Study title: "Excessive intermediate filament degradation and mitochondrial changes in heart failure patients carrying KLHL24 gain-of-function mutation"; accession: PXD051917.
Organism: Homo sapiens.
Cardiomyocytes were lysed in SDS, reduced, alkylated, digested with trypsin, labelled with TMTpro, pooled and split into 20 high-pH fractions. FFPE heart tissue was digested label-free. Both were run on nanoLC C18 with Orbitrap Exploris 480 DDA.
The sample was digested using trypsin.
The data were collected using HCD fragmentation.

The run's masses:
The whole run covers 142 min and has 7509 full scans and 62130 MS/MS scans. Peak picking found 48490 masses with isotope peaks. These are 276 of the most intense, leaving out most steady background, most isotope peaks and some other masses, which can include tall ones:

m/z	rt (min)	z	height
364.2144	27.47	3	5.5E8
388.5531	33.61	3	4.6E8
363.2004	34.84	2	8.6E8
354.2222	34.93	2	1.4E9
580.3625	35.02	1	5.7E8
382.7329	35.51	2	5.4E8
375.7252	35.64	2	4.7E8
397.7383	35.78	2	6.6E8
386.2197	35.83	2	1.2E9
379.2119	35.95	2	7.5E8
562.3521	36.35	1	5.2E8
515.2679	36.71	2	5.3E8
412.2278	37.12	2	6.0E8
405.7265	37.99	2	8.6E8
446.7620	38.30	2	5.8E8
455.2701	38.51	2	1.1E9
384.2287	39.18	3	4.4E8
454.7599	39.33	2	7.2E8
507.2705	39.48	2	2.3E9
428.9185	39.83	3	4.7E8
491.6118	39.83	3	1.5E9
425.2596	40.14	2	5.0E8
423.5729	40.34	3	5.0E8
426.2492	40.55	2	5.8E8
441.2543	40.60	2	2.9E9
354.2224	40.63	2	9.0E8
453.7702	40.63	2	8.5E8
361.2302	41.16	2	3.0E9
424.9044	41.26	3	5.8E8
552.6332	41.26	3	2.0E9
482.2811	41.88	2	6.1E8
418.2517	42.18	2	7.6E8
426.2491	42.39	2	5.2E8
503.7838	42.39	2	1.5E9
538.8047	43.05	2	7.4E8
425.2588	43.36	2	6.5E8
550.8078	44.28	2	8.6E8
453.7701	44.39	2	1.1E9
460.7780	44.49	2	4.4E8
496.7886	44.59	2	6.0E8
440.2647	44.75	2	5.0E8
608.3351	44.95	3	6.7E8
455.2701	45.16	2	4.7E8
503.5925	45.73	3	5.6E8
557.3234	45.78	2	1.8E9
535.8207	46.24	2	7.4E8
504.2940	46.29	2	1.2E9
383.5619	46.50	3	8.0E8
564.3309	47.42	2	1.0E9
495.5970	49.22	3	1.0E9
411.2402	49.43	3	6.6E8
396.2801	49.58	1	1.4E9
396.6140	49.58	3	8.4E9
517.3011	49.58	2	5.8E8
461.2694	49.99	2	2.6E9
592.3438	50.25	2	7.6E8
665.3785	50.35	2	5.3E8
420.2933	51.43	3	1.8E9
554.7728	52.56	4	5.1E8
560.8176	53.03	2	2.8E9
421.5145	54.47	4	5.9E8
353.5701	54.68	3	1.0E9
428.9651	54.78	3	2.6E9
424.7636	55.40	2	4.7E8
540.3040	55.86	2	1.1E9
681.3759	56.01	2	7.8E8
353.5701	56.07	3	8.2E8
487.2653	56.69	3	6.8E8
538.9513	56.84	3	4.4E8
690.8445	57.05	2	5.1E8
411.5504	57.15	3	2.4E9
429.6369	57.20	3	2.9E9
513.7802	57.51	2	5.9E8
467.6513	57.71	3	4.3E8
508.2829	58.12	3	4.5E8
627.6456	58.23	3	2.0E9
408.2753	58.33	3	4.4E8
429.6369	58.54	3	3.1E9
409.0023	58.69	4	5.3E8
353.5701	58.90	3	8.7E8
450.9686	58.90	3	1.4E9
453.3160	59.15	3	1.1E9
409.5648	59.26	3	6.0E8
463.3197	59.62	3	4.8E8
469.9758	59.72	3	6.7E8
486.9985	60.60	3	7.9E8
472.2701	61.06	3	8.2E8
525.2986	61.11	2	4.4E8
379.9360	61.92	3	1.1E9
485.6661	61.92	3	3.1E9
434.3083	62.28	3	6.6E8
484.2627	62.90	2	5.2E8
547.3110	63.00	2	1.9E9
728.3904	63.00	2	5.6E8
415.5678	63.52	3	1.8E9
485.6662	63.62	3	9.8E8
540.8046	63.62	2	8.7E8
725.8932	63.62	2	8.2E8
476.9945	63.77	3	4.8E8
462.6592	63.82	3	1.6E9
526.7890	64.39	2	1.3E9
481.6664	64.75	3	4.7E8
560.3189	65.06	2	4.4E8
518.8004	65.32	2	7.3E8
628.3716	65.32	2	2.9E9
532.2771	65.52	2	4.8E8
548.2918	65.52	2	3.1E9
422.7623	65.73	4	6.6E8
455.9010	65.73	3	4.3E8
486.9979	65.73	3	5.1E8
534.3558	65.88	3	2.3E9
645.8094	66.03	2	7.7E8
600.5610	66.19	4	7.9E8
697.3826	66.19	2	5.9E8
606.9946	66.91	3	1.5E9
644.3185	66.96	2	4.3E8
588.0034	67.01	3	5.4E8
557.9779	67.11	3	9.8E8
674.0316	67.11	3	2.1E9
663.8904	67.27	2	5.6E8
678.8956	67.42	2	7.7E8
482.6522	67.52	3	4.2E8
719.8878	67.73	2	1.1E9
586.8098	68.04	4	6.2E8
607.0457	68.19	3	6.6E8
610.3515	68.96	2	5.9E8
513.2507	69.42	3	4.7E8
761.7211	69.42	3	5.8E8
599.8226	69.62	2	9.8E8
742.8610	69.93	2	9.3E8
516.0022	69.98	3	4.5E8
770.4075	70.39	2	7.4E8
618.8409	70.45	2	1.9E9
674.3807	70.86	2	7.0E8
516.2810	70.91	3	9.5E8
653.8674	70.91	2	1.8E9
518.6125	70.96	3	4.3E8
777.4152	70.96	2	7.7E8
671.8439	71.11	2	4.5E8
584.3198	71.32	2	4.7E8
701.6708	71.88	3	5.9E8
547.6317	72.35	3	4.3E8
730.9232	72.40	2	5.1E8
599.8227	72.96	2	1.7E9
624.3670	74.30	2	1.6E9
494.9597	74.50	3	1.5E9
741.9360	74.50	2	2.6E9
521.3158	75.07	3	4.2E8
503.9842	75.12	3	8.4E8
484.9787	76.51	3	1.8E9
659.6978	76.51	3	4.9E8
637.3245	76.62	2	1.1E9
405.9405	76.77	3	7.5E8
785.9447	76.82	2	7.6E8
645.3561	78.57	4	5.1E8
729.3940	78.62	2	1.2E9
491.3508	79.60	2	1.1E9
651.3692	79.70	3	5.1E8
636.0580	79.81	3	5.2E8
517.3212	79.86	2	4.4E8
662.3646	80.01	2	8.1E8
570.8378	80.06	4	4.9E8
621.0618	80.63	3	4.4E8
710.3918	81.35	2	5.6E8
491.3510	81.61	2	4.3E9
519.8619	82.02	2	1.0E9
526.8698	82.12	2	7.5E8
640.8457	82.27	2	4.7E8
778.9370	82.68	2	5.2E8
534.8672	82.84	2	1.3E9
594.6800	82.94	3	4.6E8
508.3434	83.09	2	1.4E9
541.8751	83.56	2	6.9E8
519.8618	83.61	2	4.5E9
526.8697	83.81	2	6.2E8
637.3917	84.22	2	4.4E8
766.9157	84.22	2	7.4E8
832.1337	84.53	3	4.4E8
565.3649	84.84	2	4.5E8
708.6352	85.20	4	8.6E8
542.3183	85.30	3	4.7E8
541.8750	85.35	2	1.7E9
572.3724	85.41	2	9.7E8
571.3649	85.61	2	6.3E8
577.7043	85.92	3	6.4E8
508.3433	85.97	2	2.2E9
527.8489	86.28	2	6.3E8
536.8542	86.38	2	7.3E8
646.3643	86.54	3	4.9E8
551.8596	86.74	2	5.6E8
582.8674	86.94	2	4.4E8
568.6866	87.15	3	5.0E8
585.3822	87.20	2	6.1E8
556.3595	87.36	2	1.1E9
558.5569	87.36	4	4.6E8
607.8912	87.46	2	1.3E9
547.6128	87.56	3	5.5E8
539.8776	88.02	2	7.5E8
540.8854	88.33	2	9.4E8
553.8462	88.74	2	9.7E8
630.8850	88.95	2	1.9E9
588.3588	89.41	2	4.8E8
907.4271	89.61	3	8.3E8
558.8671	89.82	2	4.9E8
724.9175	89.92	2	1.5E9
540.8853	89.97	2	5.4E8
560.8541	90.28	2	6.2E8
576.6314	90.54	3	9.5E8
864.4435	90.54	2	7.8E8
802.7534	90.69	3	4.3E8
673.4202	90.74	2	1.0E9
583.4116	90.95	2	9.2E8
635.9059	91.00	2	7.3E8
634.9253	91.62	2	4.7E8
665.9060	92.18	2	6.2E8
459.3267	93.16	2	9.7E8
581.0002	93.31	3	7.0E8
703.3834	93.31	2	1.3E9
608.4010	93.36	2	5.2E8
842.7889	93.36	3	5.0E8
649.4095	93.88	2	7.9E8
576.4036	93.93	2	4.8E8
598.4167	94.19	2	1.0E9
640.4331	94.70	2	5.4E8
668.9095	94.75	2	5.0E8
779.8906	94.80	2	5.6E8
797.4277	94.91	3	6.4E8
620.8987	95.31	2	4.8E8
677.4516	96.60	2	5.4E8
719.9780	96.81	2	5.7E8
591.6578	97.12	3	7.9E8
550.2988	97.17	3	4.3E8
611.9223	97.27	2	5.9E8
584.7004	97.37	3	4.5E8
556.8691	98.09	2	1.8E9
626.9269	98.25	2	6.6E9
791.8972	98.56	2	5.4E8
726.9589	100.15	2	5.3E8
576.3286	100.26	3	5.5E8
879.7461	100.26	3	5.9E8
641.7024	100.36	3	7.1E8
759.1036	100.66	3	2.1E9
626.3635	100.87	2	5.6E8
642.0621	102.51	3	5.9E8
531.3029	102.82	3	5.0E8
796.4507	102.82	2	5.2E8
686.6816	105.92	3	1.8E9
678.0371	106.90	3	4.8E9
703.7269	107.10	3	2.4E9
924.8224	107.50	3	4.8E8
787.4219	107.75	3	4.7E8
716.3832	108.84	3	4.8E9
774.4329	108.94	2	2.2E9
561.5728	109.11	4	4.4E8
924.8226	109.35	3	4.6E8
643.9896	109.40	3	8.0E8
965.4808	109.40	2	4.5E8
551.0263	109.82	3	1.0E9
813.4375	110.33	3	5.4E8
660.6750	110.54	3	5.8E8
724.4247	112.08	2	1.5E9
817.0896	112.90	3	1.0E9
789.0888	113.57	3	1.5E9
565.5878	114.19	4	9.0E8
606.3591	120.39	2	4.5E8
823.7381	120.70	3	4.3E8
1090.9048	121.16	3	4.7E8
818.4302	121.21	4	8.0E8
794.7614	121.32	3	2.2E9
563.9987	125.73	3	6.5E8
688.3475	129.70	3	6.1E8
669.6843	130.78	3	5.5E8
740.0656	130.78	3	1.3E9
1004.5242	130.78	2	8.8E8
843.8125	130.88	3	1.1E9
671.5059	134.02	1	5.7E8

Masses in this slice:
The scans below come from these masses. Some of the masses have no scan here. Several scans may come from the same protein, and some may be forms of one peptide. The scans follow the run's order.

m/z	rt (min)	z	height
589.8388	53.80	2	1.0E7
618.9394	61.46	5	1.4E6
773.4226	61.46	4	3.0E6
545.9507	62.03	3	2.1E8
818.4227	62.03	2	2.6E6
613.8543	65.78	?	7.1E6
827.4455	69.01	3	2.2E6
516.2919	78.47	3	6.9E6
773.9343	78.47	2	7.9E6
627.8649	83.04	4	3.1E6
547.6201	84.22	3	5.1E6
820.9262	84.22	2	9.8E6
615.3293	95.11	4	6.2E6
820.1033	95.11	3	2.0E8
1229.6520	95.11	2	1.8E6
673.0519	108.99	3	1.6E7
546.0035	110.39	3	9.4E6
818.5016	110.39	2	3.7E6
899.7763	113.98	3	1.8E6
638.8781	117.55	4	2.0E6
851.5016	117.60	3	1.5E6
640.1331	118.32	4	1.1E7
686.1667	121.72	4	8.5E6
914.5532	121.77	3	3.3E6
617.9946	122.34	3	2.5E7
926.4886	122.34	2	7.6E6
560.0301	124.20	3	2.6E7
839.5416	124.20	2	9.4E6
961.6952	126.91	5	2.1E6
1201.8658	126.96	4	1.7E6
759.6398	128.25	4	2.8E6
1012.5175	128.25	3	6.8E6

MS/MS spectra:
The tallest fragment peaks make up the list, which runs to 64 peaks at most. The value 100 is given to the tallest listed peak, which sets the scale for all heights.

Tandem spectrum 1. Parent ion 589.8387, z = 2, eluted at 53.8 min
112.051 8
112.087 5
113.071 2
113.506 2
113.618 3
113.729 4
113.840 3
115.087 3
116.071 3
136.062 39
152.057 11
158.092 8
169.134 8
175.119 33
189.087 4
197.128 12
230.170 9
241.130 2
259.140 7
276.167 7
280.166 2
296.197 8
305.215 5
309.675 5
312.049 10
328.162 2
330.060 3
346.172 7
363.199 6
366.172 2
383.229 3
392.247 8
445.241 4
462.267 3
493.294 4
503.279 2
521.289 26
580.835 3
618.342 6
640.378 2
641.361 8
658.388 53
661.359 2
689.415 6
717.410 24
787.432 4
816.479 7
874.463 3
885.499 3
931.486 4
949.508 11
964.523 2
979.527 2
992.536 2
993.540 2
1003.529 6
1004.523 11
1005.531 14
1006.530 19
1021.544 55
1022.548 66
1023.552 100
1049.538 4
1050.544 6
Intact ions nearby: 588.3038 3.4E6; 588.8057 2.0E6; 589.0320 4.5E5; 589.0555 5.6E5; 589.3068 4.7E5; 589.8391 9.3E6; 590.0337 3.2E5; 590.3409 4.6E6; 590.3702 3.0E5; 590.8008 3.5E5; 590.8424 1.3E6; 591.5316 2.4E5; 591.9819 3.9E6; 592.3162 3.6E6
Putative peptide: [+304.2071]-SEPVVSTR
How sure: 99%
Protein: Protein FAM114A2 (FAM114A2, Q9NRY5)
Identified fragments: 112.087 (immonium R-NH3), 158.092 (y1-NH3), 175.119 (y1), 259.140 (y2-NH3), 276.167 (y2), 296.197 (int PVV), 305.215 (whole tag), 346.172 (y3-NH3), 363.199 (y3), 383.229 (int PVVS), 392.247 (b1), 445.241 (y4-NH3), 462.267 (y4), 493.294 (a2), 503.279 (b2-H2O), 521.289 (b2), 580.835 (precursor-H2O 2+), 618.342 (b3), 640.378 (y6-H2O), 641.361 (y6-NH3), 658.388 (y6), 689.415 (a4), 717.410 (b4), 787.432 (y7), 816.479 (b5), 885.499 (b6-H2O)

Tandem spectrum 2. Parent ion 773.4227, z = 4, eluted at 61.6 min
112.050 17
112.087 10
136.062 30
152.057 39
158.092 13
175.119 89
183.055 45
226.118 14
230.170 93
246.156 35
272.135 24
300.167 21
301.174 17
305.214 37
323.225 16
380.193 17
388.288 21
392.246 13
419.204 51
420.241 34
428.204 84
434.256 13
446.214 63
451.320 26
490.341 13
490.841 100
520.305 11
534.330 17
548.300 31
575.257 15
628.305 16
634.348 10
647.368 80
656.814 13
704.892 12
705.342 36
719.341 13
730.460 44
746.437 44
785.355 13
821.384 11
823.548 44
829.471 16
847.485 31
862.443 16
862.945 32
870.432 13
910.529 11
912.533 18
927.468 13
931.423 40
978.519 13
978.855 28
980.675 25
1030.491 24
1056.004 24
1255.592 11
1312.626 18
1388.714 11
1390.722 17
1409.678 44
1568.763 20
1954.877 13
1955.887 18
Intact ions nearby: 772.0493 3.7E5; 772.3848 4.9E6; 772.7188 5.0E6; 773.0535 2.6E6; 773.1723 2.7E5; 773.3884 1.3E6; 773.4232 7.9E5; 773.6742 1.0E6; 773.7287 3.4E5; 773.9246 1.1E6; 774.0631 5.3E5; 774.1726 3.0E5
Putative peptide: [+304.2071]-EEEEQK[+304.2071]EGGDGAAGDPK[+304.2071]K[+304.2071]
How sure: 90%
Protein: 28 kDa heat- and acid-stable phosphoprotein (PDAP1, Q13442)
Identified fragments: 305.214 (whole tag), 434.256 (b1), 451.320 (y1), 490.841 (y3 2+), 821.384 (b4), 870.432 (b10 2+), 980.675 (y3), 1056.004 (b15 2+)

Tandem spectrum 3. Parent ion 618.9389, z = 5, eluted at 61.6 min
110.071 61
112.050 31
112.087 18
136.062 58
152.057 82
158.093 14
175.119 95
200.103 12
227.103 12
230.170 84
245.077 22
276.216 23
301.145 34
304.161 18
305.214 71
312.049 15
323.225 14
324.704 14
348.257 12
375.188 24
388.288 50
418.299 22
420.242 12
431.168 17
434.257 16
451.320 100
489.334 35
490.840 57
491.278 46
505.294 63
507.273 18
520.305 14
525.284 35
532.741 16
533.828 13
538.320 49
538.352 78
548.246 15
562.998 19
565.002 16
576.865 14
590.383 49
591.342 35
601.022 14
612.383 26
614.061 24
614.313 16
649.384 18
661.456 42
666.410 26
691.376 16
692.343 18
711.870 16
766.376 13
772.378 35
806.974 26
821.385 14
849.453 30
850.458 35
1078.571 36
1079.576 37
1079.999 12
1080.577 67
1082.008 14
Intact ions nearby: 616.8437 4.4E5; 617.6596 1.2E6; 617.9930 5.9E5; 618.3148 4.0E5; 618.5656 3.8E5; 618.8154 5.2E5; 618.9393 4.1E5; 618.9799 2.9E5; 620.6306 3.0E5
The same neutral mass as scan 2, in a different charge state and at about the same time. The peaks in common include that scan's b1, b4, y1 and y3 2+.
Putative peptide: [+304.2071]-EEEEQK[+304.2071]EGGDGAAGDPK[+304.2071]K[+304.2071]
How sure: 90%
Protein: 28 kDa heat- and acid-stable phosphoprotein (PDAP1, Q13442)
Identified fragments: 305.214 (whole tag), 434.257 (b1), 451.320 (y1), 490.840 (y3 2+), 576.865 (y5 2+), 612.383 (y6 2+), 691.376 (b6 2+), 692.343 (b3), 821.385 (b4)

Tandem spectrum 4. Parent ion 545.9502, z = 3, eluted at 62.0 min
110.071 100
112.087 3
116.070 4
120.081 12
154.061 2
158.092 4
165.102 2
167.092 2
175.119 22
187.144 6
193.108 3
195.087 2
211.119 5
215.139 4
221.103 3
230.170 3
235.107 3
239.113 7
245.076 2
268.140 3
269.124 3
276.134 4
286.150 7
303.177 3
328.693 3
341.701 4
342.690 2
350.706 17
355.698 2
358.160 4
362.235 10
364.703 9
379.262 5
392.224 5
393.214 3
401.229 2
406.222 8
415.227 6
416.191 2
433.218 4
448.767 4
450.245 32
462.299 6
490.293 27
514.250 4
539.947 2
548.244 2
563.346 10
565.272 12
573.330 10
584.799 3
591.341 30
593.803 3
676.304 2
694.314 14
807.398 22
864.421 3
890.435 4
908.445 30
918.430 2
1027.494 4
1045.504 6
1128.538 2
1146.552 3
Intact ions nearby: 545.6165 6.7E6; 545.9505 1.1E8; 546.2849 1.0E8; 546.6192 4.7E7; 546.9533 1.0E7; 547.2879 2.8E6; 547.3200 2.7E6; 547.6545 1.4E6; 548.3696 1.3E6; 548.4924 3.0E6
Putative peptide: [+304.2071]-GQTHTLEDFQR
How sure: 99%
Protein: 3-hydroxyacyl-CoA dehydrogenase type-2 (HSD17B10, Q99714)
Identified fragments: 110.071 (immonium H), 112.087 (immonium R-NH3), 120.081 (immonium F), 158.092 (y1-NH3), 175.119 (y1), 187.144 (int TL-CO), 211.119 (int TH-CO), 215.139 (int TL), 221.103 (int TH-H2O), 239.113 (int TH), 245.076 (int ED), 276.134 (int FQ), 286.150 (y2-NH3), 303.177 (y2), 355.698 (b4-H2O 2+), 358.160 (int LED), 362.235 (b1), 364.703 (b4 2+), 406.222 (b5-H2O 2+), 415.227 (b5 2+), 433.218 (y3-NH3), 450.245 (y3), 462.299 (a2), 490.293 (b2), 514.250 (y8-H2O 2+), 539.947 (precursor-H2O 3+), 548.244 (y4-NH3), 563.346 (a3), 565.272 (y4), 573.330 (b3-H2O), 584.799 (b8-H2O 2+), 591.341 (b3), 593.803 (b8 2+), 676.304 (y5-H2O), 694.314 (y5), 807.398 (y6), 890.435 (y7-H2O), 908.445 (y7), 1027.494 (y8-H2O), 1045.504 (y8), 1128.538 (y9-H2O), 1146.552 (y9)

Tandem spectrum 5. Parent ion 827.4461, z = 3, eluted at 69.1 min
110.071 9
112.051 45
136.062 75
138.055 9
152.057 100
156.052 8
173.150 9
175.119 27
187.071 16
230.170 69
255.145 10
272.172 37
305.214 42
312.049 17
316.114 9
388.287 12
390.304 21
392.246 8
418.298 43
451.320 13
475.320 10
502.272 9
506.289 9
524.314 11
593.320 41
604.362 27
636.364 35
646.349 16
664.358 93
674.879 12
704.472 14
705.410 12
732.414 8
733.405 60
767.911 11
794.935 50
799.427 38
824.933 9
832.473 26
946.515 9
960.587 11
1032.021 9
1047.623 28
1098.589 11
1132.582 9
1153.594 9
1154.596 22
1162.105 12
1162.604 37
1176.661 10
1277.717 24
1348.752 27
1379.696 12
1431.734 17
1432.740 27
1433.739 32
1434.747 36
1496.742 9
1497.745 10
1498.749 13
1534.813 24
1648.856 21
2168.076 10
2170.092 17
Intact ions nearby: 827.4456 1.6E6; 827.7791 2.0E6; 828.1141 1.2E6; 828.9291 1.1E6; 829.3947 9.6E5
Putative peptide: [+304.2071]-LGEEVNGEATESQQK[+304.2071]PR
How sure: 99%
Protein: Exonuclease 3'-5' domain-containing protein 2 (EXD2, Q9NVH0)
Identified fragments: 175.119 (y1), 255.145 (y2-NH3), 272.172 (y2), 305.214 (whole tag), 316.114 (int GEE), 390.304 (a1), 418.298 (b1), 475.320 (b2), 524.314 (y6 2+), 604.362 (b3), 674.879 (y9 2+), 704.472 (y3), 705.410 (a4), 733.405 (b4), 767.911 (y11 2+), 824.933 (y12 2+), 832.473 (b5), 946.515 (b6), 960.587 (y5), 1032.021 (y16 2+), 1047.623 (y6), 1132.582 (b8), 1176.661 (y7), 1277.717 (y8), 1348.752 (y9), 1534.813 (y11), 1648.856 (y12)

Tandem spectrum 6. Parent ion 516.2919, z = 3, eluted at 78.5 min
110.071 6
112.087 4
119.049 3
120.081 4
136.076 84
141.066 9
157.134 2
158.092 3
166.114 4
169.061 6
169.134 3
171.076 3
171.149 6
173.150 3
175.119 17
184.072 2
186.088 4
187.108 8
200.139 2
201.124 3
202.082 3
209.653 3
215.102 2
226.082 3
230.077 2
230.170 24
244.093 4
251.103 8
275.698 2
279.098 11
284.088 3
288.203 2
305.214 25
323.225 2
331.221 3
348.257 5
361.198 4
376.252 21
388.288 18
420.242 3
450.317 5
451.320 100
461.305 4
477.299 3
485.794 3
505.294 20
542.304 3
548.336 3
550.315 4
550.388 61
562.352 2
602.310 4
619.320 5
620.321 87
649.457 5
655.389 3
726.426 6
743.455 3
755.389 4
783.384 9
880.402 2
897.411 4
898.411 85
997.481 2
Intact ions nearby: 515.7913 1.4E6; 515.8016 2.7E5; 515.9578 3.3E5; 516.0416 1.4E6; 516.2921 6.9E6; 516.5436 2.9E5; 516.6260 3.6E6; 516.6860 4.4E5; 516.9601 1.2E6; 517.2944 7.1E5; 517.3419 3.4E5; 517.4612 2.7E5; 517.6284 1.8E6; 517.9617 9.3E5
Putative peptide: [+304.2071]-AEDYDVVK[+304.2071]
How sure: 99%
Protein: Rho-associated protein kinase 2 (ROCK2, O75116)
Identified fragments: 136.076 (immonium Y), 187.108 (int DV-CO), 215.102 (int DV), 251.103 (int DY-CO), 275.698 (y2 2+), 279.098 (int DY), 305.214 (whole tag), 348.257 (a1), 376.252 (b1), 451.320 (y1), 477.299 (a2), 505.294 (b2), 550.388 (y2), 602.310 (b3-H2O), 620.321 (b3), 649.457 (y3), 755.389 (a4), 783.384 (b4), 880.402 (b5-H2O), 898.411 (b5), 997.481 (b6)

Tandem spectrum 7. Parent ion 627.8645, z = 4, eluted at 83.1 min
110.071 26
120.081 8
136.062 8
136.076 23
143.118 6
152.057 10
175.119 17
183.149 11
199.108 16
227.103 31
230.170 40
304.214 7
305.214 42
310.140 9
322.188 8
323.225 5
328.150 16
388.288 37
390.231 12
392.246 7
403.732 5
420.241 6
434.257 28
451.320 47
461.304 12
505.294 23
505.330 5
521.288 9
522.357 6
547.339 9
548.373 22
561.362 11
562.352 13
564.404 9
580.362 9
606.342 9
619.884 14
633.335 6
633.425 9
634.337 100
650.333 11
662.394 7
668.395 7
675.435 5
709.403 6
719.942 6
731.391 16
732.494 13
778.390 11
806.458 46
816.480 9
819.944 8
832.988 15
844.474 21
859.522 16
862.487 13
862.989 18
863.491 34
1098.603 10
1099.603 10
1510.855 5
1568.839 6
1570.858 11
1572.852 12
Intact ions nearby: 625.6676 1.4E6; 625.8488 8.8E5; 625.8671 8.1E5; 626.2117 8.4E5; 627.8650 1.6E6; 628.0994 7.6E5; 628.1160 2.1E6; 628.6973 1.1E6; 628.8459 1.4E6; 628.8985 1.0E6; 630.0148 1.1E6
Putative peptide: [+304.2071]-EAEPIPETVK[+304.2071]PEEK[+304.2071]
How sure: 99%
Protein: Mediator of RNA polymerase II transcription subunit 6 (MED6, O75586)
Identified fragments: 305.214 (whole tag), 310.140 (int PET-H2O), 328.150 (int PET), 403.732 (y4 2+), 434.257 (b1), 451.320 (y1), 505.294 (b2), 562.352 (y2-H2O), 580.362 (y2), 606.342 (a3), 619.884 (y5 2+), 633.425 (int TVK[+304.2071]), 634.337 (b3), 709.403 (y3), 719.942 (y7 2+), 731.391 (b4), 806.458 (y4), 816.480 (a5), 832.988 (y9 2+), 844.474 (b5), 859.522 (int PETVK[+304.2071])

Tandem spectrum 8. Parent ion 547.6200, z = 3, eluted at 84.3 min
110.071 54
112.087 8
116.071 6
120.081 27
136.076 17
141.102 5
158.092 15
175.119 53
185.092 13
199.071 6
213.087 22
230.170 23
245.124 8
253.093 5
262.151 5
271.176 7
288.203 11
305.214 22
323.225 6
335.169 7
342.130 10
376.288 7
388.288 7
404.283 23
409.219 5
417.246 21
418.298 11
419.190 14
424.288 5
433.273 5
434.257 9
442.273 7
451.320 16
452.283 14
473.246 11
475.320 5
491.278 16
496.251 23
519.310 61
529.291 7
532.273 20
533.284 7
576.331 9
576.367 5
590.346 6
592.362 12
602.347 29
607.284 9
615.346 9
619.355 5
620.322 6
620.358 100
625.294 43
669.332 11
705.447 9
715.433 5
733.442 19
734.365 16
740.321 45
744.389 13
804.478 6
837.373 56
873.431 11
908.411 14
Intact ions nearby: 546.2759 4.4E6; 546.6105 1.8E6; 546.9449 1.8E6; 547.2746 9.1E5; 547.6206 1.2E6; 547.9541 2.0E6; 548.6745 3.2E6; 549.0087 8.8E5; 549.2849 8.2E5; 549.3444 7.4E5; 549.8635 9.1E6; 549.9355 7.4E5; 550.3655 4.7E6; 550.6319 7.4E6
Putative peptide: [+304.2071]-VDTIAPDESFSR
How sure: 99%
Protein: Ephrin type-B receptor 3 (EPHB3, P54753)
Identified fragments: 112.087 (immonium R-NH3), 120.081 (immonium F), 158.092 (y1-NH3), 175.119 (y1), 185.092 (int PD-CO), 213.087 (int PD), 245.124 (y2-NH3), 262.151 (y2), 305.214 (whole tag), 342.130 (int PDE), 376.288 (a1), 404.283 (b1), 409.219 (y3), 419.190 (y7 2+), 496.251 (y4), 519.310 (b2), 592.362 (a3), 602.347 (b3-H2O), 607.284 (y5-H2O), 620.358 (b3), 625.294 (y5), 705.447 (a4), 715.433 (b4-H2O), 733.442 (b4), 740.321 (y6), 804.478 (b5), 837.373 (y7), 908.411 (y8)

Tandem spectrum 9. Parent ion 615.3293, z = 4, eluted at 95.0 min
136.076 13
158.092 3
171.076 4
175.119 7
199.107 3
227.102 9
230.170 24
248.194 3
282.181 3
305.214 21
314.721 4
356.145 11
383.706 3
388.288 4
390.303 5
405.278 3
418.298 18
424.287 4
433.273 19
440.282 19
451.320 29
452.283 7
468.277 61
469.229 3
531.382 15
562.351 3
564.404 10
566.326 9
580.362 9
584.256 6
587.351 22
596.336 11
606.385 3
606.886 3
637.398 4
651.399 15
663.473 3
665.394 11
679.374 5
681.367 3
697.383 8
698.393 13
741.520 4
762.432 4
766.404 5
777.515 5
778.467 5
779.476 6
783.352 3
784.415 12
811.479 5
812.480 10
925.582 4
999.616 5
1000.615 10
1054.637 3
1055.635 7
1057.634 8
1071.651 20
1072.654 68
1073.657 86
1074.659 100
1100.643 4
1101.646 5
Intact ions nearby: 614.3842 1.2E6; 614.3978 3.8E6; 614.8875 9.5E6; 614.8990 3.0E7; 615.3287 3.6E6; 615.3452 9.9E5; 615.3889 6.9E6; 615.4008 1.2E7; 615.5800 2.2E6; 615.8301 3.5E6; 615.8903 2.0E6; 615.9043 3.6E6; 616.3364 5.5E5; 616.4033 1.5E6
Putative peptide: [+304.2071]-QYTSPEEIDAQLQAEK[+304.2071]
How sure: 90%
Protein: 28 kDa heat- and acid-stable phosphoprotein (PDAP1, Q13442)
Identified fragments: 136.076 (immonium Y), 305.214 (whole tag), 405.278 (a1), 433.273 (b1), 451.320 (y1), 562.351 (y2-H2O), 580.362 (y2), 596.336 (b2), 651.399 (y3), 679.374 (b3-H2O), 697.383 (b3), 762.432 (y4-NH3), 766.404 (b4-H2O), 784.415 (b4)

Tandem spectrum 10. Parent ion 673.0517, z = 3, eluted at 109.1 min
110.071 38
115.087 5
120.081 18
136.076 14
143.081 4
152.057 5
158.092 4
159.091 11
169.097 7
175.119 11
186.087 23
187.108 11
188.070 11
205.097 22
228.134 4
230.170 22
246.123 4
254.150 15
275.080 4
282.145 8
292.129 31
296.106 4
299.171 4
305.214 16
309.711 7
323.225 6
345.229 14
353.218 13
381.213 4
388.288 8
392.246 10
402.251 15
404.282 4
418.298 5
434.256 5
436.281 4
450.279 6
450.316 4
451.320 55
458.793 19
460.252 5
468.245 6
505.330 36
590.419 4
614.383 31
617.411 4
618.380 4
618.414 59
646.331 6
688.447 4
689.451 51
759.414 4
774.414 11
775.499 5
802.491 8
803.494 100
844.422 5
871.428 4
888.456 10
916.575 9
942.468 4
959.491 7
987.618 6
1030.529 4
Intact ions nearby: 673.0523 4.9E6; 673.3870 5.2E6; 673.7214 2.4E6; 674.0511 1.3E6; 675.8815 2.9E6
Putative peptide: [+304.2071]-SLIANLAAANC[+57.0215]YK[+304.2071]
How sure: 99%
Protein: Adenosine kinase (ADK, P55263)
Identified fragments: 115.087 (int AA-CO), 136.076 (immonium Y), 143.081 (int AA), 158.092 (int AN-CO), 186.087 (int AN), 228.134 (int NL), 275.080 (int NC[+57.0215]), 299.171 (int IAN), 305.214 (whole tag), 392.246 (b1), 451.320 (y1), 505.330 (b2), 590.419 (a3), 614.383 (y2), 618.414 (b3), 689.451 (b4), 774.414 (y3), 775.499 (a5), 803.494 (b5), 871.428 (y4-NH3), 888.456 (y4), 916.575 (b6), 942.468 (y5-NH3), 959.491 (y5), 987.618 (b7), 1030.529 (y6)

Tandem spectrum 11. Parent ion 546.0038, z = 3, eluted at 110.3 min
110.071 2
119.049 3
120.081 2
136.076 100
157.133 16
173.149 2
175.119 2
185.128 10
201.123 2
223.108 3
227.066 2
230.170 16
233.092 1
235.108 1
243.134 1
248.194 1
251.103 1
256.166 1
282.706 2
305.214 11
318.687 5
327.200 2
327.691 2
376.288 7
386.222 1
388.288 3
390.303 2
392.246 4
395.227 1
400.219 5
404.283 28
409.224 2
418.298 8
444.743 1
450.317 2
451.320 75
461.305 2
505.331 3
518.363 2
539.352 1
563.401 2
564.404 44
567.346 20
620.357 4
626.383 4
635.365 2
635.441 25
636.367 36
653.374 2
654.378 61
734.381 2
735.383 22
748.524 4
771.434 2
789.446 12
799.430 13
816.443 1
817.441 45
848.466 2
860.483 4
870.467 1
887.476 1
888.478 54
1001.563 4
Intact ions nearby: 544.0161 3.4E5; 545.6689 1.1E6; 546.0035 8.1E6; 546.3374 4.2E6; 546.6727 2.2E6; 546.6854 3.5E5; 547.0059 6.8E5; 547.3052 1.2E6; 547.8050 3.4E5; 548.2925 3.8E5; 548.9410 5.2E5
Putative peptide: [+304.2071]-VYSYALALK[+304.2071]
How sure: 99%
Protein: ADP-sugar pyrophosphatase (NUDT5, Q9UKK9)
Identified fragments: 136.076 (immonium Y), 157.133 (int AL-CO), 185.128 (int AL), 223.108 (int YS-CO), 233.092 (int YS-H2O), 235.108 (int YA), 251.103 (int YS), 256.166 (int ALA), 282.706 (y2 2+), 305.214 (whole tag), 376.288 (a1), 404.283 (b1), 451.320 (y1), 539.352 (a2), 564.404 (y2), 567.346 (b2), 626.383 (a3), 635.441 (y3), 636.367 (b3-H2O), 654.378 (b3), 748.524 (y4), 789.446 (a4), 799.430 (b4-H2O), 817.441 (b4), 860.483 (a5), 870.467 (b5-H2O), 888.478 (b5), 1001.563 (b6)

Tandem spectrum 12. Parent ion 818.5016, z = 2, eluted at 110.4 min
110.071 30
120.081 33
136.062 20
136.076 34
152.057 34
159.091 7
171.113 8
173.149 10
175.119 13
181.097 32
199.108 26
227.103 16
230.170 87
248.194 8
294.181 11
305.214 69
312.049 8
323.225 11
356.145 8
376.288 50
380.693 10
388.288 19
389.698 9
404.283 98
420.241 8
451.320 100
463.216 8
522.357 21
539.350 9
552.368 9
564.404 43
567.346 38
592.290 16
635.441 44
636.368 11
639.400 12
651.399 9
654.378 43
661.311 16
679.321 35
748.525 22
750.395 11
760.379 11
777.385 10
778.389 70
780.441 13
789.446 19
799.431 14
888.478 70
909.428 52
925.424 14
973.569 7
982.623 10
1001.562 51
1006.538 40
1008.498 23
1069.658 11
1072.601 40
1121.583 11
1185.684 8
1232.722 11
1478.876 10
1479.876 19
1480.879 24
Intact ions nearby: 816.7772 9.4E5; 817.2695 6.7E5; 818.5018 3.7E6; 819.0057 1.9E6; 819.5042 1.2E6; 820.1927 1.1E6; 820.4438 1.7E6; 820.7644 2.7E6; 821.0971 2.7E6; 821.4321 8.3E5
The same neutral mass as scan 11, at another charge and at about the same time. Recurring here: that scan's b2, b3, b5, b6, y1, y2, y3 and y4.
Putative peptide: [+304.2071]-VYSYALALK[+304.2071]
How sure: 99%
Protein: ADP-sugar pyrophosphatase (NUDT5, Q9UKK9)
Identified fragments: 136.076 (immonium Y), 305.214 (whole tag), 376.288 (a1), 404.283 (b1), 451.320 (y1), 539.350 (a2), 564.404 (y2), 567.346 (b2), 635.441 (y3), 636.368 (b3-H2O), 654.378 (b3), 748.525 (y4), 799.431 (b4-H2O), 888.478 (b5), 973.569 (a6), 982.623 (y6), 1001.562 (b6), 1069.658 (y7), 1072.601 (b7), 1185.684 (b8), 1232.722 (y8)
Likely also present: [+304.2071]-DGDSVM[+15.9949]VLPTIPEEEAK[+304.2071], charge 3, m/z 818.77; its peaks: 522.357 (y2), 592.290 (b3), 651.399 (y3), 679.321 (b4), 778.389 (b5), 780.441 (y4), 925.424 (b6), 1006.538 (y6)

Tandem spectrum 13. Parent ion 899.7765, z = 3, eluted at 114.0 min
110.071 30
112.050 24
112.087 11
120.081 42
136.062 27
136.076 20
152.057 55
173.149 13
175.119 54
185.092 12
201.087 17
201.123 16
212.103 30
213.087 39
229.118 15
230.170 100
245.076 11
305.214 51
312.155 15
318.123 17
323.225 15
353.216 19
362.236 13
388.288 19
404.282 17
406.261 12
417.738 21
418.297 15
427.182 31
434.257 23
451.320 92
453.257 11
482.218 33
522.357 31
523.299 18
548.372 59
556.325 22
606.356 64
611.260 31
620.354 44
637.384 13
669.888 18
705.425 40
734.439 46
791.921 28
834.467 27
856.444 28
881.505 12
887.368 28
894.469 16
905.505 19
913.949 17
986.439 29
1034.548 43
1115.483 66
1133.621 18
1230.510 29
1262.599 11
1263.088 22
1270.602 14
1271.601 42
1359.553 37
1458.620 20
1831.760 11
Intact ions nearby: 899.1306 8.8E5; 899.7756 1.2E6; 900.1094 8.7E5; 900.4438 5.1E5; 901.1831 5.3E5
Putative peptide: [+304.2071]-EK[+304.2071]MNQVEDEVFEEFC[+57.0215]R
How sure: 99%
Protein: Structural maintenance of chromosomes protein 1A (SMC1A, Q14683)
Identified fragments: 112.087 (immonium R-NH3), 120.081 (immonium F), 175.119 (y1), 305.214 (whole tag), 318.123 (y2-NH3), 406.261 (a1), 434.257 (b1), 482.218 (y3), 556.325 (b4 2+), 611.260 (y4), 620.354 (b5 2+), 669.888 (b6 2+), 791.921 (b8 2+), 856.444 (b9 2+), 887.368 (y6), 986.439 (y7), 1115.483 (y8), 1230.510 (y9), 1359.553 (y10), 1458.620 (y11), 1831.760 (y14)

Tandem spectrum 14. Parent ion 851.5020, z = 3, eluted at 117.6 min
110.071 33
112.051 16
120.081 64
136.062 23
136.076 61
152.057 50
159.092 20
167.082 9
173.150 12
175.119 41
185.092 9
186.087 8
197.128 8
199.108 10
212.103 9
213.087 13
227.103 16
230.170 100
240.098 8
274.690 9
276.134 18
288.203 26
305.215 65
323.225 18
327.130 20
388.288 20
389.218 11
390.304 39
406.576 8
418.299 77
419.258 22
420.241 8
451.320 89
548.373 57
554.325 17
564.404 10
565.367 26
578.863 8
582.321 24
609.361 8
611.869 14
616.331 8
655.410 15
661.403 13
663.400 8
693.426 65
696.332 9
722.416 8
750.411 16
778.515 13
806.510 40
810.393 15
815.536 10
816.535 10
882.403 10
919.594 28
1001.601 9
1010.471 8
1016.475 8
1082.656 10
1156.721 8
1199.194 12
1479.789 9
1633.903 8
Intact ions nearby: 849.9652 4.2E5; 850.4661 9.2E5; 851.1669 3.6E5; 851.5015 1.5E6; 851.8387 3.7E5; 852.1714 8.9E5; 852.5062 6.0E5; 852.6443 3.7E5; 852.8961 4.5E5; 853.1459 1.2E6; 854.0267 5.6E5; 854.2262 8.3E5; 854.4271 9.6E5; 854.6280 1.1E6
Putative peptide: [+304.2071]-IFQILYANEGESK[+304.2071]K[+304.2071]
How sure: 99%
Protein: Rho-associated protein kinase 2 (ROCK2, O75116)
Identified fragments: 120.081 (immonium F), 136.076 (immonium Y), 305.215 (whole tag), 389.218 (int FQI), 390.304 (a1), 418.299 (b1), 451.320 (y1), 565.367 (b2), 578.863 (y5 2+), 693.426 (b3), 778.515 (a4), 806.510 (b4), 919.594 (b5), 1082.656 (b6), 1156.721 (y5), 1633.903 (y9)

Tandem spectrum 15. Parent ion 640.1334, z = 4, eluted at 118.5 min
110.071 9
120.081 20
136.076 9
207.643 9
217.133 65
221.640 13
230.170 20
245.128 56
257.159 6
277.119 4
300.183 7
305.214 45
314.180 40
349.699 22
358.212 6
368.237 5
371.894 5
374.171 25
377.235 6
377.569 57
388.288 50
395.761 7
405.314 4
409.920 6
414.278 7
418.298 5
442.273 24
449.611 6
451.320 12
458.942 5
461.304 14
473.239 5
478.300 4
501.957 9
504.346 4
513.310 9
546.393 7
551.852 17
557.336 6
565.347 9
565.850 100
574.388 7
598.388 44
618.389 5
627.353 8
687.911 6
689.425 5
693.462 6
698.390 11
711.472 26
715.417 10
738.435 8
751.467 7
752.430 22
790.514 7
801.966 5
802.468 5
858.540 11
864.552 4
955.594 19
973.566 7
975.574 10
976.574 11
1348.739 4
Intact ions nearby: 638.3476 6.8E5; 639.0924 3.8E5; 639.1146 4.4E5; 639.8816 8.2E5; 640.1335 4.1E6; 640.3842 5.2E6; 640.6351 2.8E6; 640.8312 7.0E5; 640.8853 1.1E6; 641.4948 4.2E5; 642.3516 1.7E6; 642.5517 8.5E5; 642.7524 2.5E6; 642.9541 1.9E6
Putative peptide: [+304.2071]-HANAK[+304.2071]PFEVPFLK[+304.2071]F
How sure: 99%
Protein: ADP-sugar pyrophosphatase (NUDT5, Q9UKK9)
Identified fragments: 110.071 (immonium H), 120.081 (immonium F), 217.133 (int PF-CO), 221.640 (b1 2+), 245.128 (int PF), 257.159 (b2 2+), 277.119 (int FE), 305.214 (whole tag), 314.180 (b3 2+), 349.699 (b4 2+), 358.212 (int PFL), 374.171 (int PFE), 377.569 (b5 3+), 409.920 (b6 3+), 414.278 (a1), 442.273 (b1), 458.942 (b7 3+), 473.239 (int PFEV), 478.300 (y5 2+), 501.957 (b8 3+), 504.346 (int AK[+304.2071]), 513.310 (b2), 546.393 (int LK[+304.2071]), 557.336 (b5-NH3 2+), 565.850 (b5 2+), 598.388 (y2), 618.389 (int NAK[+304.2071]), 627.353 (b3), 687.911 (b7 2+), 689.425 (int ANAK[+304.2071]), 693.462 (y3-H2O), 698.390 (b4), 711.472 (y3), 752.430 (b8 2+), 790.514 (int PFLK[+304.2071]), 801.966 (b9 2+), 802.468 (b9 2+ M+1), 858.540 (y4), 955.594 (y5)

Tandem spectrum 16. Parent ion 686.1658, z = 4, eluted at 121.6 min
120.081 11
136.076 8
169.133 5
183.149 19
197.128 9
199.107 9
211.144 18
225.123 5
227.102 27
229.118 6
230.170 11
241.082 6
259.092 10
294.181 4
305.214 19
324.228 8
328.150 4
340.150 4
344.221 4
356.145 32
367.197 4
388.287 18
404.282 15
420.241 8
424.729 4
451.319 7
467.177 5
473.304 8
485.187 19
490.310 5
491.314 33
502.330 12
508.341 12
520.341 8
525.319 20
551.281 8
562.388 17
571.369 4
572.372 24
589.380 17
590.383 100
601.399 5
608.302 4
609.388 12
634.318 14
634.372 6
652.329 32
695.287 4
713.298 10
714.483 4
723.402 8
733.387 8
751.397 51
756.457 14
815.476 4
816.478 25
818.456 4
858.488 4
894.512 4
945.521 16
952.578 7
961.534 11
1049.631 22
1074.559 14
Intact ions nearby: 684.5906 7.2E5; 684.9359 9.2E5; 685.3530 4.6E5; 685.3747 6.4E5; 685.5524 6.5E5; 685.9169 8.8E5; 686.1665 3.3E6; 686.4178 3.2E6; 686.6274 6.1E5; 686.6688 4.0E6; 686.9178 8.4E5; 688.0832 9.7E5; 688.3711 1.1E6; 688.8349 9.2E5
Putative peptide: [+304.2071]-DMTVPILVSK[+304.2071]PPVFTGK[+304.2071]
How sure: 99%
Protein: Lipoamide acyltransferase component of branched-chain alpha-keto acid dehydrogenase complex, mitochondrial (DBT, P11182)
Identified fragments: 120.081 (immonium F), 294.181 (int PPV), 305.214 (whole tag), 324.228 (int PIL), 420.241 (b1), 451.319 (y1), 491.314 (y2-NH3), 508.341 (y2), 525.319 (y7 2+), 551.281 (b2), 609.388 (y3), 634.318 (b3-H2O), 652.329 (b3), 723.402 (a4), 733.387 (b4-H2O), 751.397 (b4), 756.457 (y4), 952.578 (y6), 961.534 (b6), 1049.631 (y7)

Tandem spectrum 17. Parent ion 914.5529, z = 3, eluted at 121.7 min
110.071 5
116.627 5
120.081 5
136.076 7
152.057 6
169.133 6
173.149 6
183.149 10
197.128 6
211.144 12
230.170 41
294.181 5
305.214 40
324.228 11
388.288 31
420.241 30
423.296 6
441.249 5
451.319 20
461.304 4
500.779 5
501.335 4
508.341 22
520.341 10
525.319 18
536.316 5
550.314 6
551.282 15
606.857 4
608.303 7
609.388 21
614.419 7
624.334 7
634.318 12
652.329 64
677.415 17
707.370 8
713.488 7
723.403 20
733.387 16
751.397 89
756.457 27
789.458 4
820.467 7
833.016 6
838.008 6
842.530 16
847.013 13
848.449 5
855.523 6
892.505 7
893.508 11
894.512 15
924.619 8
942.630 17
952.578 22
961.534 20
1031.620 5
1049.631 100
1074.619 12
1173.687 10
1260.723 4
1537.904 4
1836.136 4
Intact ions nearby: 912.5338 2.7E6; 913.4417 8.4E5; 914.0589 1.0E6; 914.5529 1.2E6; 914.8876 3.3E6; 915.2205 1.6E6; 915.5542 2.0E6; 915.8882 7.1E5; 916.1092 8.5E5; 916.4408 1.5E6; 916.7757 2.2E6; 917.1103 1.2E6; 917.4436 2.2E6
The same neutral mass as scan 16, at another charge and at about the same time. Recurring here: scan 16's b6, y1, y2, y3, y4, y6, y7 and y7 2+.
Putative peptide: [+304.2071]-DMTVPILVSK[+304.2071]PPVFTGK[+304.2071]
How sure: 99%
Protein: Lipoamide acyltransferase component of branched-chain alpha-keto acid dehydrogenase complex, mitochondrial (DBT, P11182)
Identified fragments: 120.081 (immonium F), 169.133 (int VP-CO), 183.149 (int PI-CO), 197.128 (int VP), 211.144 (int PI), 294.181 (int PPV), 305.214 (whole tag), 324.228 (int PIL), 420.241 (b1), 423.296 (int VPIL), 441.249 (int PPVF), 451.319 (y1), 508.341 (y2), 520.341 (int SK[+304.2071]), 525.319 (y7 2+), 551.282 (b2), 609.388 (y3), 624.334 (a3), 634.318 (b3-H2O), 652.329 (b3), 723.403 (a4), 733.387 (b4-H2O), 751.397 (b4), 756.457 (y4), 838.008 (b10-H2O 2+), 847.013 (b10 2+), 848.449 (b5), 855.523 (y5), 942.630 (int PILVSK[+304.2071]), 952.578 (y6), 961.534 (b6), 1031.620 (y7-H2O), 1049.631 (y7), 1074.619 (b7), 1173.687 (b8), 1260.723 (b9)

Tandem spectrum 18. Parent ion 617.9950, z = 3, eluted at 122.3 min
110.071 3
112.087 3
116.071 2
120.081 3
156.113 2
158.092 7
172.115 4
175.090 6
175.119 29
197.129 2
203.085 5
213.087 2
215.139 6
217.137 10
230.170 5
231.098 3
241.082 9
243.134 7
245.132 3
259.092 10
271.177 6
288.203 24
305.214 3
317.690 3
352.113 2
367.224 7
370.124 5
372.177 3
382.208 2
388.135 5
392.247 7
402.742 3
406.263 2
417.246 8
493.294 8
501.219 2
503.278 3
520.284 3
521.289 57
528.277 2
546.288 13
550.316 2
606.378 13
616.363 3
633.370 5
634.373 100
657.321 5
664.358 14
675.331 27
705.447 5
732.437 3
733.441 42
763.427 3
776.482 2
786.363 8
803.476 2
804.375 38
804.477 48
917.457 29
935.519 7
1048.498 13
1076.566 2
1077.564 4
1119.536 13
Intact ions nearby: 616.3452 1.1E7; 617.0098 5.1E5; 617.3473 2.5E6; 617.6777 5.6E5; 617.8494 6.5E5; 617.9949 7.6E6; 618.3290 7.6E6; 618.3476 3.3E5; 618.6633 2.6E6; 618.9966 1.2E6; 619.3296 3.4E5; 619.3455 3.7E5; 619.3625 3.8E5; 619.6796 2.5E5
Putative peptide: [+304.2071]-SELVAMLEEEELR
How sure: 99%
Protein: ADP-ribosylation factor-like protein 1 (ARL1, P40616)
Identified fragments: 112.087 (immonium R-NH3), 158.092 (y1-NH3), 175.090 (int AM-CO), 175.119 (y1), 203.085 (int AM), 215.139 (int EL-CO), 217.137 (int ML-CO), 231.098 (int EE-CO), 241.082 (int EE-H2O), 243.134 (int EL), 245.132 (int ML), 259.092 (int EE), 271.177 (y2-NH3), 288.203 (y2), 305.214 (whole tag), 370.124 (int EEE-H2O), 372.177 (int LEE), 388.135 (int EEE), 392.247 (b1), 417.246 (y3), 493.294 (a2), 501.219 (int LEEE), 503.278 (b2-H2O), 521.289 (b2), 528.277 (y4-H2O), 546.288 (y4), 606.378 (a3), 616.363 (b3-H2O), 634.373 (b3), 657.321 (y5-H2O), 675.331 (y5), 705.447 (a4), 733.441 (b4), 776.482 (a5), 786.363 (y6-H2O), 804.375 (y6), 804.477 (b5), 917.457 (y7), 935.519 (b6), 1048.498 (y8), 1119.536 (y9)

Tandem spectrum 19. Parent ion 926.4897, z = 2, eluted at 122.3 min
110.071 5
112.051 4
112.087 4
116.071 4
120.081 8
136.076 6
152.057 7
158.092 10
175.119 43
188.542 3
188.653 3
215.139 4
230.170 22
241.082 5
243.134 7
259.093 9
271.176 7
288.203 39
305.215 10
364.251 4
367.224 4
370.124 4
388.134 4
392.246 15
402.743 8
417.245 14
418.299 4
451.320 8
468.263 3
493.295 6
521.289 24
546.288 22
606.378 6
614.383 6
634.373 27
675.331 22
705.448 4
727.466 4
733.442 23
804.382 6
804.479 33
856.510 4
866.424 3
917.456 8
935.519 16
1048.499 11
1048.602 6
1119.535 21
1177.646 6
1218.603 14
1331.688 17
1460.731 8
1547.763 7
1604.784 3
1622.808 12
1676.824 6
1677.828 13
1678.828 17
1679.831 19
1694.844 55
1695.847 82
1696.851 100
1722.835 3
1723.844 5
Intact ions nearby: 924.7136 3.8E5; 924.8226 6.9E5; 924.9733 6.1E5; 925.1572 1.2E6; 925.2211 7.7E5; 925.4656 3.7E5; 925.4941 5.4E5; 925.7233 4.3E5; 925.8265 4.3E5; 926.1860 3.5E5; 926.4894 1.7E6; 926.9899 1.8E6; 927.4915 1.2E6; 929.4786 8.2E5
Same neutral mass as scan 18, at another charge and at about the same time. The peaks in common include that scan's y1, y2, y3, y4, y5, y7, y8 and y9.
Putative peptide: [+304.2071]-SELVAMLEEEELR
How sure: 99%
Protein: ADP-ribosylation factor-like protein 1 (ARL1, P40616)
Identified fragments: 112.087 (immonium R-NH3), 158.092 (y1-NH3), 175.119 (y1), 215.139 (int EL-CO), 241.082 (int EE-H2O), 243.134 (int EL), 259.093 (int EE), 271.176 (y2-NH3), 288.203 (y2), 305.215 (whole tag), 364.251 (a1), 370.124 (int EEE-H2O), 388.134 (int EEE), 392.246 (b1), 417.245 (y3), 493.295 (a2), 521.289 (b2), 546.288 (y4), 606.378 (a3), 634.373 (b3), 675.331 (y5), 705.448 (a4), 733.442 (b4), 804.479 (b5), 917.456 (y7), 935.519 (b6), 1048.499 (y8), 1048.602 (b7), 1119.535 (y9), 1177.646 (b8), 1218.603 (y10), 1331.688 (y11), 1460.731 (y12)

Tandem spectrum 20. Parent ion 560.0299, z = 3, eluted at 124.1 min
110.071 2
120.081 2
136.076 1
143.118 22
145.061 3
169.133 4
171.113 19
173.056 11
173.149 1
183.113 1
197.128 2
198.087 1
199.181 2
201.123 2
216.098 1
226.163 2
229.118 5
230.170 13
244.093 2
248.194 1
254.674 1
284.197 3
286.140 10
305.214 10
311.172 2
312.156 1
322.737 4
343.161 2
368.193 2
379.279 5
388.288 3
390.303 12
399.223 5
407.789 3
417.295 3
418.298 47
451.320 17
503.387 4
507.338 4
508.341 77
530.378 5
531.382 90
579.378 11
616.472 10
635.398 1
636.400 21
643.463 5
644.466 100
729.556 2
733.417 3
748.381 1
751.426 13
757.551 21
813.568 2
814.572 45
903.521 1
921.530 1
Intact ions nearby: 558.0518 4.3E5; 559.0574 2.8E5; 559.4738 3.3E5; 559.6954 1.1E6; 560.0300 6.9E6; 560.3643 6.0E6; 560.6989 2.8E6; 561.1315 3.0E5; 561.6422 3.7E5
Putative peptide: [+304.2071]-ILILGLDGAGK[+304.2071]
How sure: 99%
Protein: ADP-ribosylation factor-like protein 1 (ARL1, P40616)
Identified fragments: 143.118 (int LG-CO), 145.061 (int DG-CO), 171.113 (int LG), 173.056 (int DG), 201.123 (int LD-CO), 226.163 (y1 2+), 229.118 (int LD), 244.093 (int DGA), 254.674 (y2 2+), 284.197 (int ILG), 286.140 (int GLD), 305.214 (whole tag), 343.161 (int GLDG), 390.303 (a1), 399.223 (int LGLD), 418.298 (b1), 451.320 (y1), 503.387 (a2), 508.341 (y2), 531.382 (b2), 579.378 (y3), 616.472 (a3), 636.400 (y4), 644.466 (b3), 729.556 (a4), 733.417 (y5-H2O), 751.426 (y5), 757.551 (b4), 814.572 (b5), 903.521 (y7-H2O), 921.530 (y7)

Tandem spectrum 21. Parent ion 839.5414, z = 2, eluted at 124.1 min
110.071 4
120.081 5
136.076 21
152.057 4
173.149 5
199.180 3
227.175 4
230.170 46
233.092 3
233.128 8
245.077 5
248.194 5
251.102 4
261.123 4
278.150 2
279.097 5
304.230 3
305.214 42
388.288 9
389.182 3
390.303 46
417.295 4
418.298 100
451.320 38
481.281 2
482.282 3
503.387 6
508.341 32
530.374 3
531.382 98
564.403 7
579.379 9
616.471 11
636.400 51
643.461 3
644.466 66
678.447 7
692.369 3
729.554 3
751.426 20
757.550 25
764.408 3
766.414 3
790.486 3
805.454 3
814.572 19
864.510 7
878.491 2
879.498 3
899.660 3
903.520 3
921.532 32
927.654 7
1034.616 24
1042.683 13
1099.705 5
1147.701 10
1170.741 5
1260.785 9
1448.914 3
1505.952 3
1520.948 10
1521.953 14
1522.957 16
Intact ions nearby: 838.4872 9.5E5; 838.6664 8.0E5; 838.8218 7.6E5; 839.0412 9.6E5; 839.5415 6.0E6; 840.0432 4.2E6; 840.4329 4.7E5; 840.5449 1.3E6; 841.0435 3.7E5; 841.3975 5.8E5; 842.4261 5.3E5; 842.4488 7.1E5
The same neutral mass as scan 20, at another charge and at about the same time. Recurring here: scan 20's b4, b5, y1, y2, y3, y4, y5 and y7.
Putative peptide: [+304.2071]-ILILGLDGAGK[+304.2071]
How sure: 99%
Protein: ADP-ribosylation factor-like protein 1 (ARL1, P40616)
Identified fragments: 199.180 (int LI-CO), 227.175 (int LI), 305.214 (whole tag), 390.303 (a1), 418.298 (b1), 451.320 (y1), 503.387 (a2), 508.341 (y2), 531.382 (b2), 579.379 (y3), 616.471 (a3), 636.400 (y4), 644.466 (b3), 729.554 (a4), 751.426 (y5), 757.550 (b4), 814.572 (b5), 864.510 (y6), 899.660 (a6), 903.520 (y7-H2O), 921.532 (y7), 927.654 (b6), 1034.616 (y8), 1042.683 (b7), 1099.705 (b8), 1147.701 (y9), 1170.741 (b9), 1260.785 (y10)

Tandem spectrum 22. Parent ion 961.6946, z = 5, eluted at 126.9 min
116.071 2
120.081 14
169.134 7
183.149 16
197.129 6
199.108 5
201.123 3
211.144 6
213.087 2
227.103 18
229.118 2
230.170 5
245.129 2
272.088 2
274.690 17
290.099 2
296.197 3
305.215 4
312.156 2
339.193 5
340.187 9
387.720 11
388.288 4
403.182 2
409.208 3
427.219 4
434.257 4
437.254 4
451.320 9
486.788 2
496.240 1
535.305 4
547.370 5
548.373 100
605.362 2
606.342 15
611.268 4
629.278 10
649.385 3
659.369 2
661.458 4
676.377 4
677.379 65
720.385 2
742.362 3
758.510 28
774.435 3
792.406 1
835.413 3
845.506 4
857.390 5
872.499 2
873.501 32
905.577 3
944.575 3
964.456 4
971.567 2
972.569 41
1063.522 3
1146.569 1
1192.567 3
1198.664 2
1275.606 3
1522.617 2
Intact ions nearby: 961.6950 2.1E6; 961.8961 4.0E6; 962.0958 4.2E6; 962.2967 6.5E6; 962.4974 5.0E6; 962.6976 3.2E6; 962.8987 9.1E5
Putative peptide: [+304.2071]-ETAAPVVPELSSDIDSSNFDDIEDDK[+304.2071]GDVETFPIPK[+304.2071]
How sure: 90%
Protein: Rho-associated protein kinase 2 (ROCK2, O75116)
Identified fragments: 120.081 (immonium F), 169.134 (int PV-CO), 183.149 (int PI-CO), 197.129 (int PV), 199.108 (int PE-CO), 201.123 (int LS), 211.144 (int PI), 227.103 (int PE), 229.118 (int DI), 245.129 (int FP), 272.088 (int SSD-H2O), 274.690 (y2 2+), 290.099 (int SSD), 296.197 (int PVV), 305.215 (whole tag), 340.187 (int PEL), 403.182 (int LSSD), 427.219 (int PELS), 434.257 (b1), 451.320 (y1), 535.305 (b2), 548.373 (y2), 605.362 (int DK[+304.2071]G), 606.342 (b3), 629.278 (int PELSSD), 649.385 (a4), 659.369 (b4-H2O), 661.458 (y3), 677.379 (b4), 720.385 (int DDK[+304.2071]G), 758.510 (y4), 774.435 (b5), 792.406 (int EDDK[+304.2071]), 845.506 (a6), 873.501 (b6), 905.577 (y5), 944.575 (a7), 972.569 (b7), 1198.664 (b9)

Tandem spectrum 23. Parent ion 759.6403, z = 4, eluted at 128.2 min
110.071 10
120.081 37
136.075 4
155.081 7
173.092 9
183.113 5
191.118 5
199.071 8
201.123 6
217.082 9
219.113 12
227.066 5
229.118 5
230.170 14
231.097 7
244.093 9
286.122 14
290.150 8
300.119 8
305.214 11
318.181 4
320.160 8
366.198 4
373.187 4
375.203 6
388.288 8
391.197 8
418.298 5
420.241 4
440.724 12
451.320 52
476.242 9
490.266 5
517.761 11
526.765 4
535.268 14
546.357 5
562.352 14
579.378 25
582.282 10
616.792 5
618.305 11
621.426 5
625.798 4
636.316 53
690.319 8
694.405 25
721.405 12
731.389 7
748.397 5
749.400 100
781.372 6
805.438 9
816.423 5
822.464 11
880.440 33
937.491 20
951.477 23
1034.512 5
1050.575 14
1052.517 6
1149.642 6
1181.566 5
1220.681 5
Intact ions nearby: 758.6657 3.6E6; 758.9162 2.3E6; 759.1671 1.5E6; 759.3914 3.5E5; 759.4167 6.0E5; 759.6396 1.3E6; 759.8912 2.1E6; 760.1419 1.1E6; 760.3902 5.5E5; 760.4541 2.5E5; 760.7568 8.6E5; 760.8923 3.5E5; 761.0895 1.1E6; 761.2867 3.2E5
Putative peptide: [+304.2071]-DDTIMATESEVTAFAVLDQDQK[+304.2071]
How sure: 99%
Protein: Adenosine kinase (ADK, P55263)
Identified fragments: 120.081 (immonium F), 155.081 (int AT-H2O), 173.092 (int AT), 183.113 (int VT-H2O), 191.118 (int AF-CO), 199.071 (int DT-H2O), 201.123 (int VT), 217.082 (int DT), 219.113 (int AF), 229.118 (int EV), 231.097 (int TE), 244.093 (int DQ), 290.150 (int AFA), 305.214 (whole tag), 318.181 (int FAV), 320.160 (int TAF), 391.197 (int TAFA), 420.241 (b1), 451.320 (y1), 535.268 (b2), 562.352 (y2-NH3), 579.378 (y2), 618.305 (b3-H2O), 636.316 (b3), 694.405 (y3), 721.405 (a4), 731.389 (b4-H2O), 749.400 (b4), 805.438 (y4-NH3), 822.464 (y4), 880.440 (b5), 937.491 (y5), 951.477 (b6), 1034.512 (b7-H2O), 1050.575 (y6), 1052.517 (b7), 1149.642 (y7), 1181.566 (b8), 1220.681 (y8)

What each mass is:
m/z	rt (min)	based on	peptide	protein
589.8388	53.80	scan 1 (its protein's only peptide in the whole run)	[+304.2071]-SEPVVSTR	FAM114A2 (rests on one peptide)
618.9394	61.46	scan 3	[+304.2071]-EEEEQK[+304.2071]EGGDGAAGDPK[+304.2071]K[+304.2071]	PDAP1
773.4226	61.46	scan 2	[+304.2071]-EEEEQK[+304.2071]EGGDGAAGDPK[+304.2071]K[+304.2071]	PDAP1
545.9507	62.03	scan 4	[+304.2071]-GQTHTLEDFQR	HSD17B10
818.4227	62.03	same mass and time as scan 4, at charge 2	[+304.2071]-GQTHTLEDFQR	HSD17B10
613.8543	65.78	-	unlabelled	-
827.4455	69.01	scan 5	[+304.2071]-LGEEVNGEATESQQK[+304.2071]PR	EXD2
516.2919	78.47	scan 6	[+304.2071]-AEDYDVVK[+304.2071]	ROCK2
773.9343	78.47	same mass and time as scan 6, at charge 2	[+304.2071]-AEDYDVVK[+304.2071]	ROCK2
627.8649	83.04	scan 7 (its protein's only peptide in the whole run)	[+304.2071]-EAEPIPETVK[+304.2071]PEEK[+304.2071]	MED6 (rests on one peptide)
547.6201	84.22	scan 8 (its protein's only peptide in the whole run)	[+304.2071]-VDTIAPDESFSR	EPHB3 (rests on one peptide)
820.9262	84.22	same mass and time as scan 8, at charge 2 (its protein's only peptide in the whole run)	[+304.2071]-VDTIAPDESFSR	EPHB3 (rests on one peptide)
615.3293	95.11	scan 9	[+304.2071]-QYTSPEEIDAQLQAEK[+304.2071]	PDAP1
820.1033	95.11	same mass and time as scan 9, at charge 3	[+304.2071]-QYTSPEEIDAQLQAEK[+304.2071]	PDAP1
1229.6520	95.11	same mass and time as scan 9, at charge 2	[+304.2071]-QYTSPEEIDAQLQAEK[+304.2071]	PDAP1
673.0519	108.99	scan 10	[+304.2071]-SLIANLAAANC[+57.0215]YK[+304.2071]	ADK
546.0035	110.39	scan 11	[+304.2071]-VYSYALALK[+304.2071]	NUDT5
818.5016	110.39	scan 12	[+304.2071]-VYSYALALK[+304.2071]	NUDT5
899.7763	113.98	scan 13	[+304.2071]-EK[+304.2071]MNQVEDEVFEEFC[+57.0215]R	SMC1A
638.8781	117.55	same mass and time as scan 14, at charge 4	[+304.2071]-IFQILYANEGESK[+304.2071]K[+304.2071]	ROCK2
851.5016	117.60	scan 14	[+304.2071]-IFQILYANEGESK[+304.2071]K[+304.2071]	ROCK2
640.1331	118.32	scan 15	[+304.2071]-HANAK[+304.2071]PFEVPFLK[+304.2071]F	NUDT5
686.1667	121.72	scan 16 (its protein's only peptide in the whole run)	[+304.2071]-DMTVPILVSK[+304.2071]PPVFTGK[+304.2071]	DBT (rests on one peptide)
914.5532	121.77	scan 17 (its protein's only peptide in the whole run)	[+304.2071]-DMTVPILVSK[+304.2071]PPVFTGK[+304.2071]	DBT (rests on one peptide)
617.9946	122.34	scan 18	[+304.2071]-SELVAMLEEEELR	ARL1
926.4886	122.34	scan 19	[+304.2071]-SELVAMLEEEELR	ARL1
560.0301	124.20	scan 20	[+304.2071]-ILILGLDGAGK[+304.2071]	ARL1
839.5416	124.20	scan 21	[+304.2071]-ILILGLDGAGK[+304.2071]	ARL1
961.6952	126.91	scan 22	[+304.2071]-ETAAPVVPELSSDIDSSNFDDIEDDK[+304.2071]GDVETFPIPK[+304.2071]	ROCK2
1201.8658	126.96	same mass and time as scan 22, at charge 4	[+304.2071]-ETAAPVVPELSSDIDSSNFDDIEDDK[+304.2071]GDVETFPIPK[+304.2071]	ROCK2
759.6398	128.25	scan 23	[+304.2071]-DDTIMATESEVTAFAVLDQDQK[+304.2071]	ADK
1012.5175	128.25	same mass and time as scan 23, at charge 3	[+304.2071]-DDTIMATESEVTAFAVLDQDQK[+304.2071]	ADK

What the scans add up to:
- Scans 2, 3 and 9: 2 peptides of 28 kDa heat- and acid-stable phosphoprotein (PDAP1, Q13442). These scans cover residues 16-31 and 36-53 of its 181 residues.
- Scans 6, 14 and 22: 3 peptides of Rho-associated protein kinase 2 (ROCK2, O75116). These scans cover residues 89-96, 366-401 and 1227-1240 of its 1388 residues.
- Scans 10 and 23: 2 peptides of Adenosine kinase (ADK, P55263). These scans cover residues 150-162 and 286-307 of its 362 residues.
- Scans 11, 12 and 15: 2 peptides of ADP-sugar pyrophosphatase (NUDT5, Q9UKK9). These scans cover residues 197-219 of its 219 residues.
- Scans 18, 19, 20 and 21: 2 peptides of ADP-ribosylation factor-like protein 1 (ARL1, P40616). These scans cover residues 20-30 and 105-117 of its 181 residues.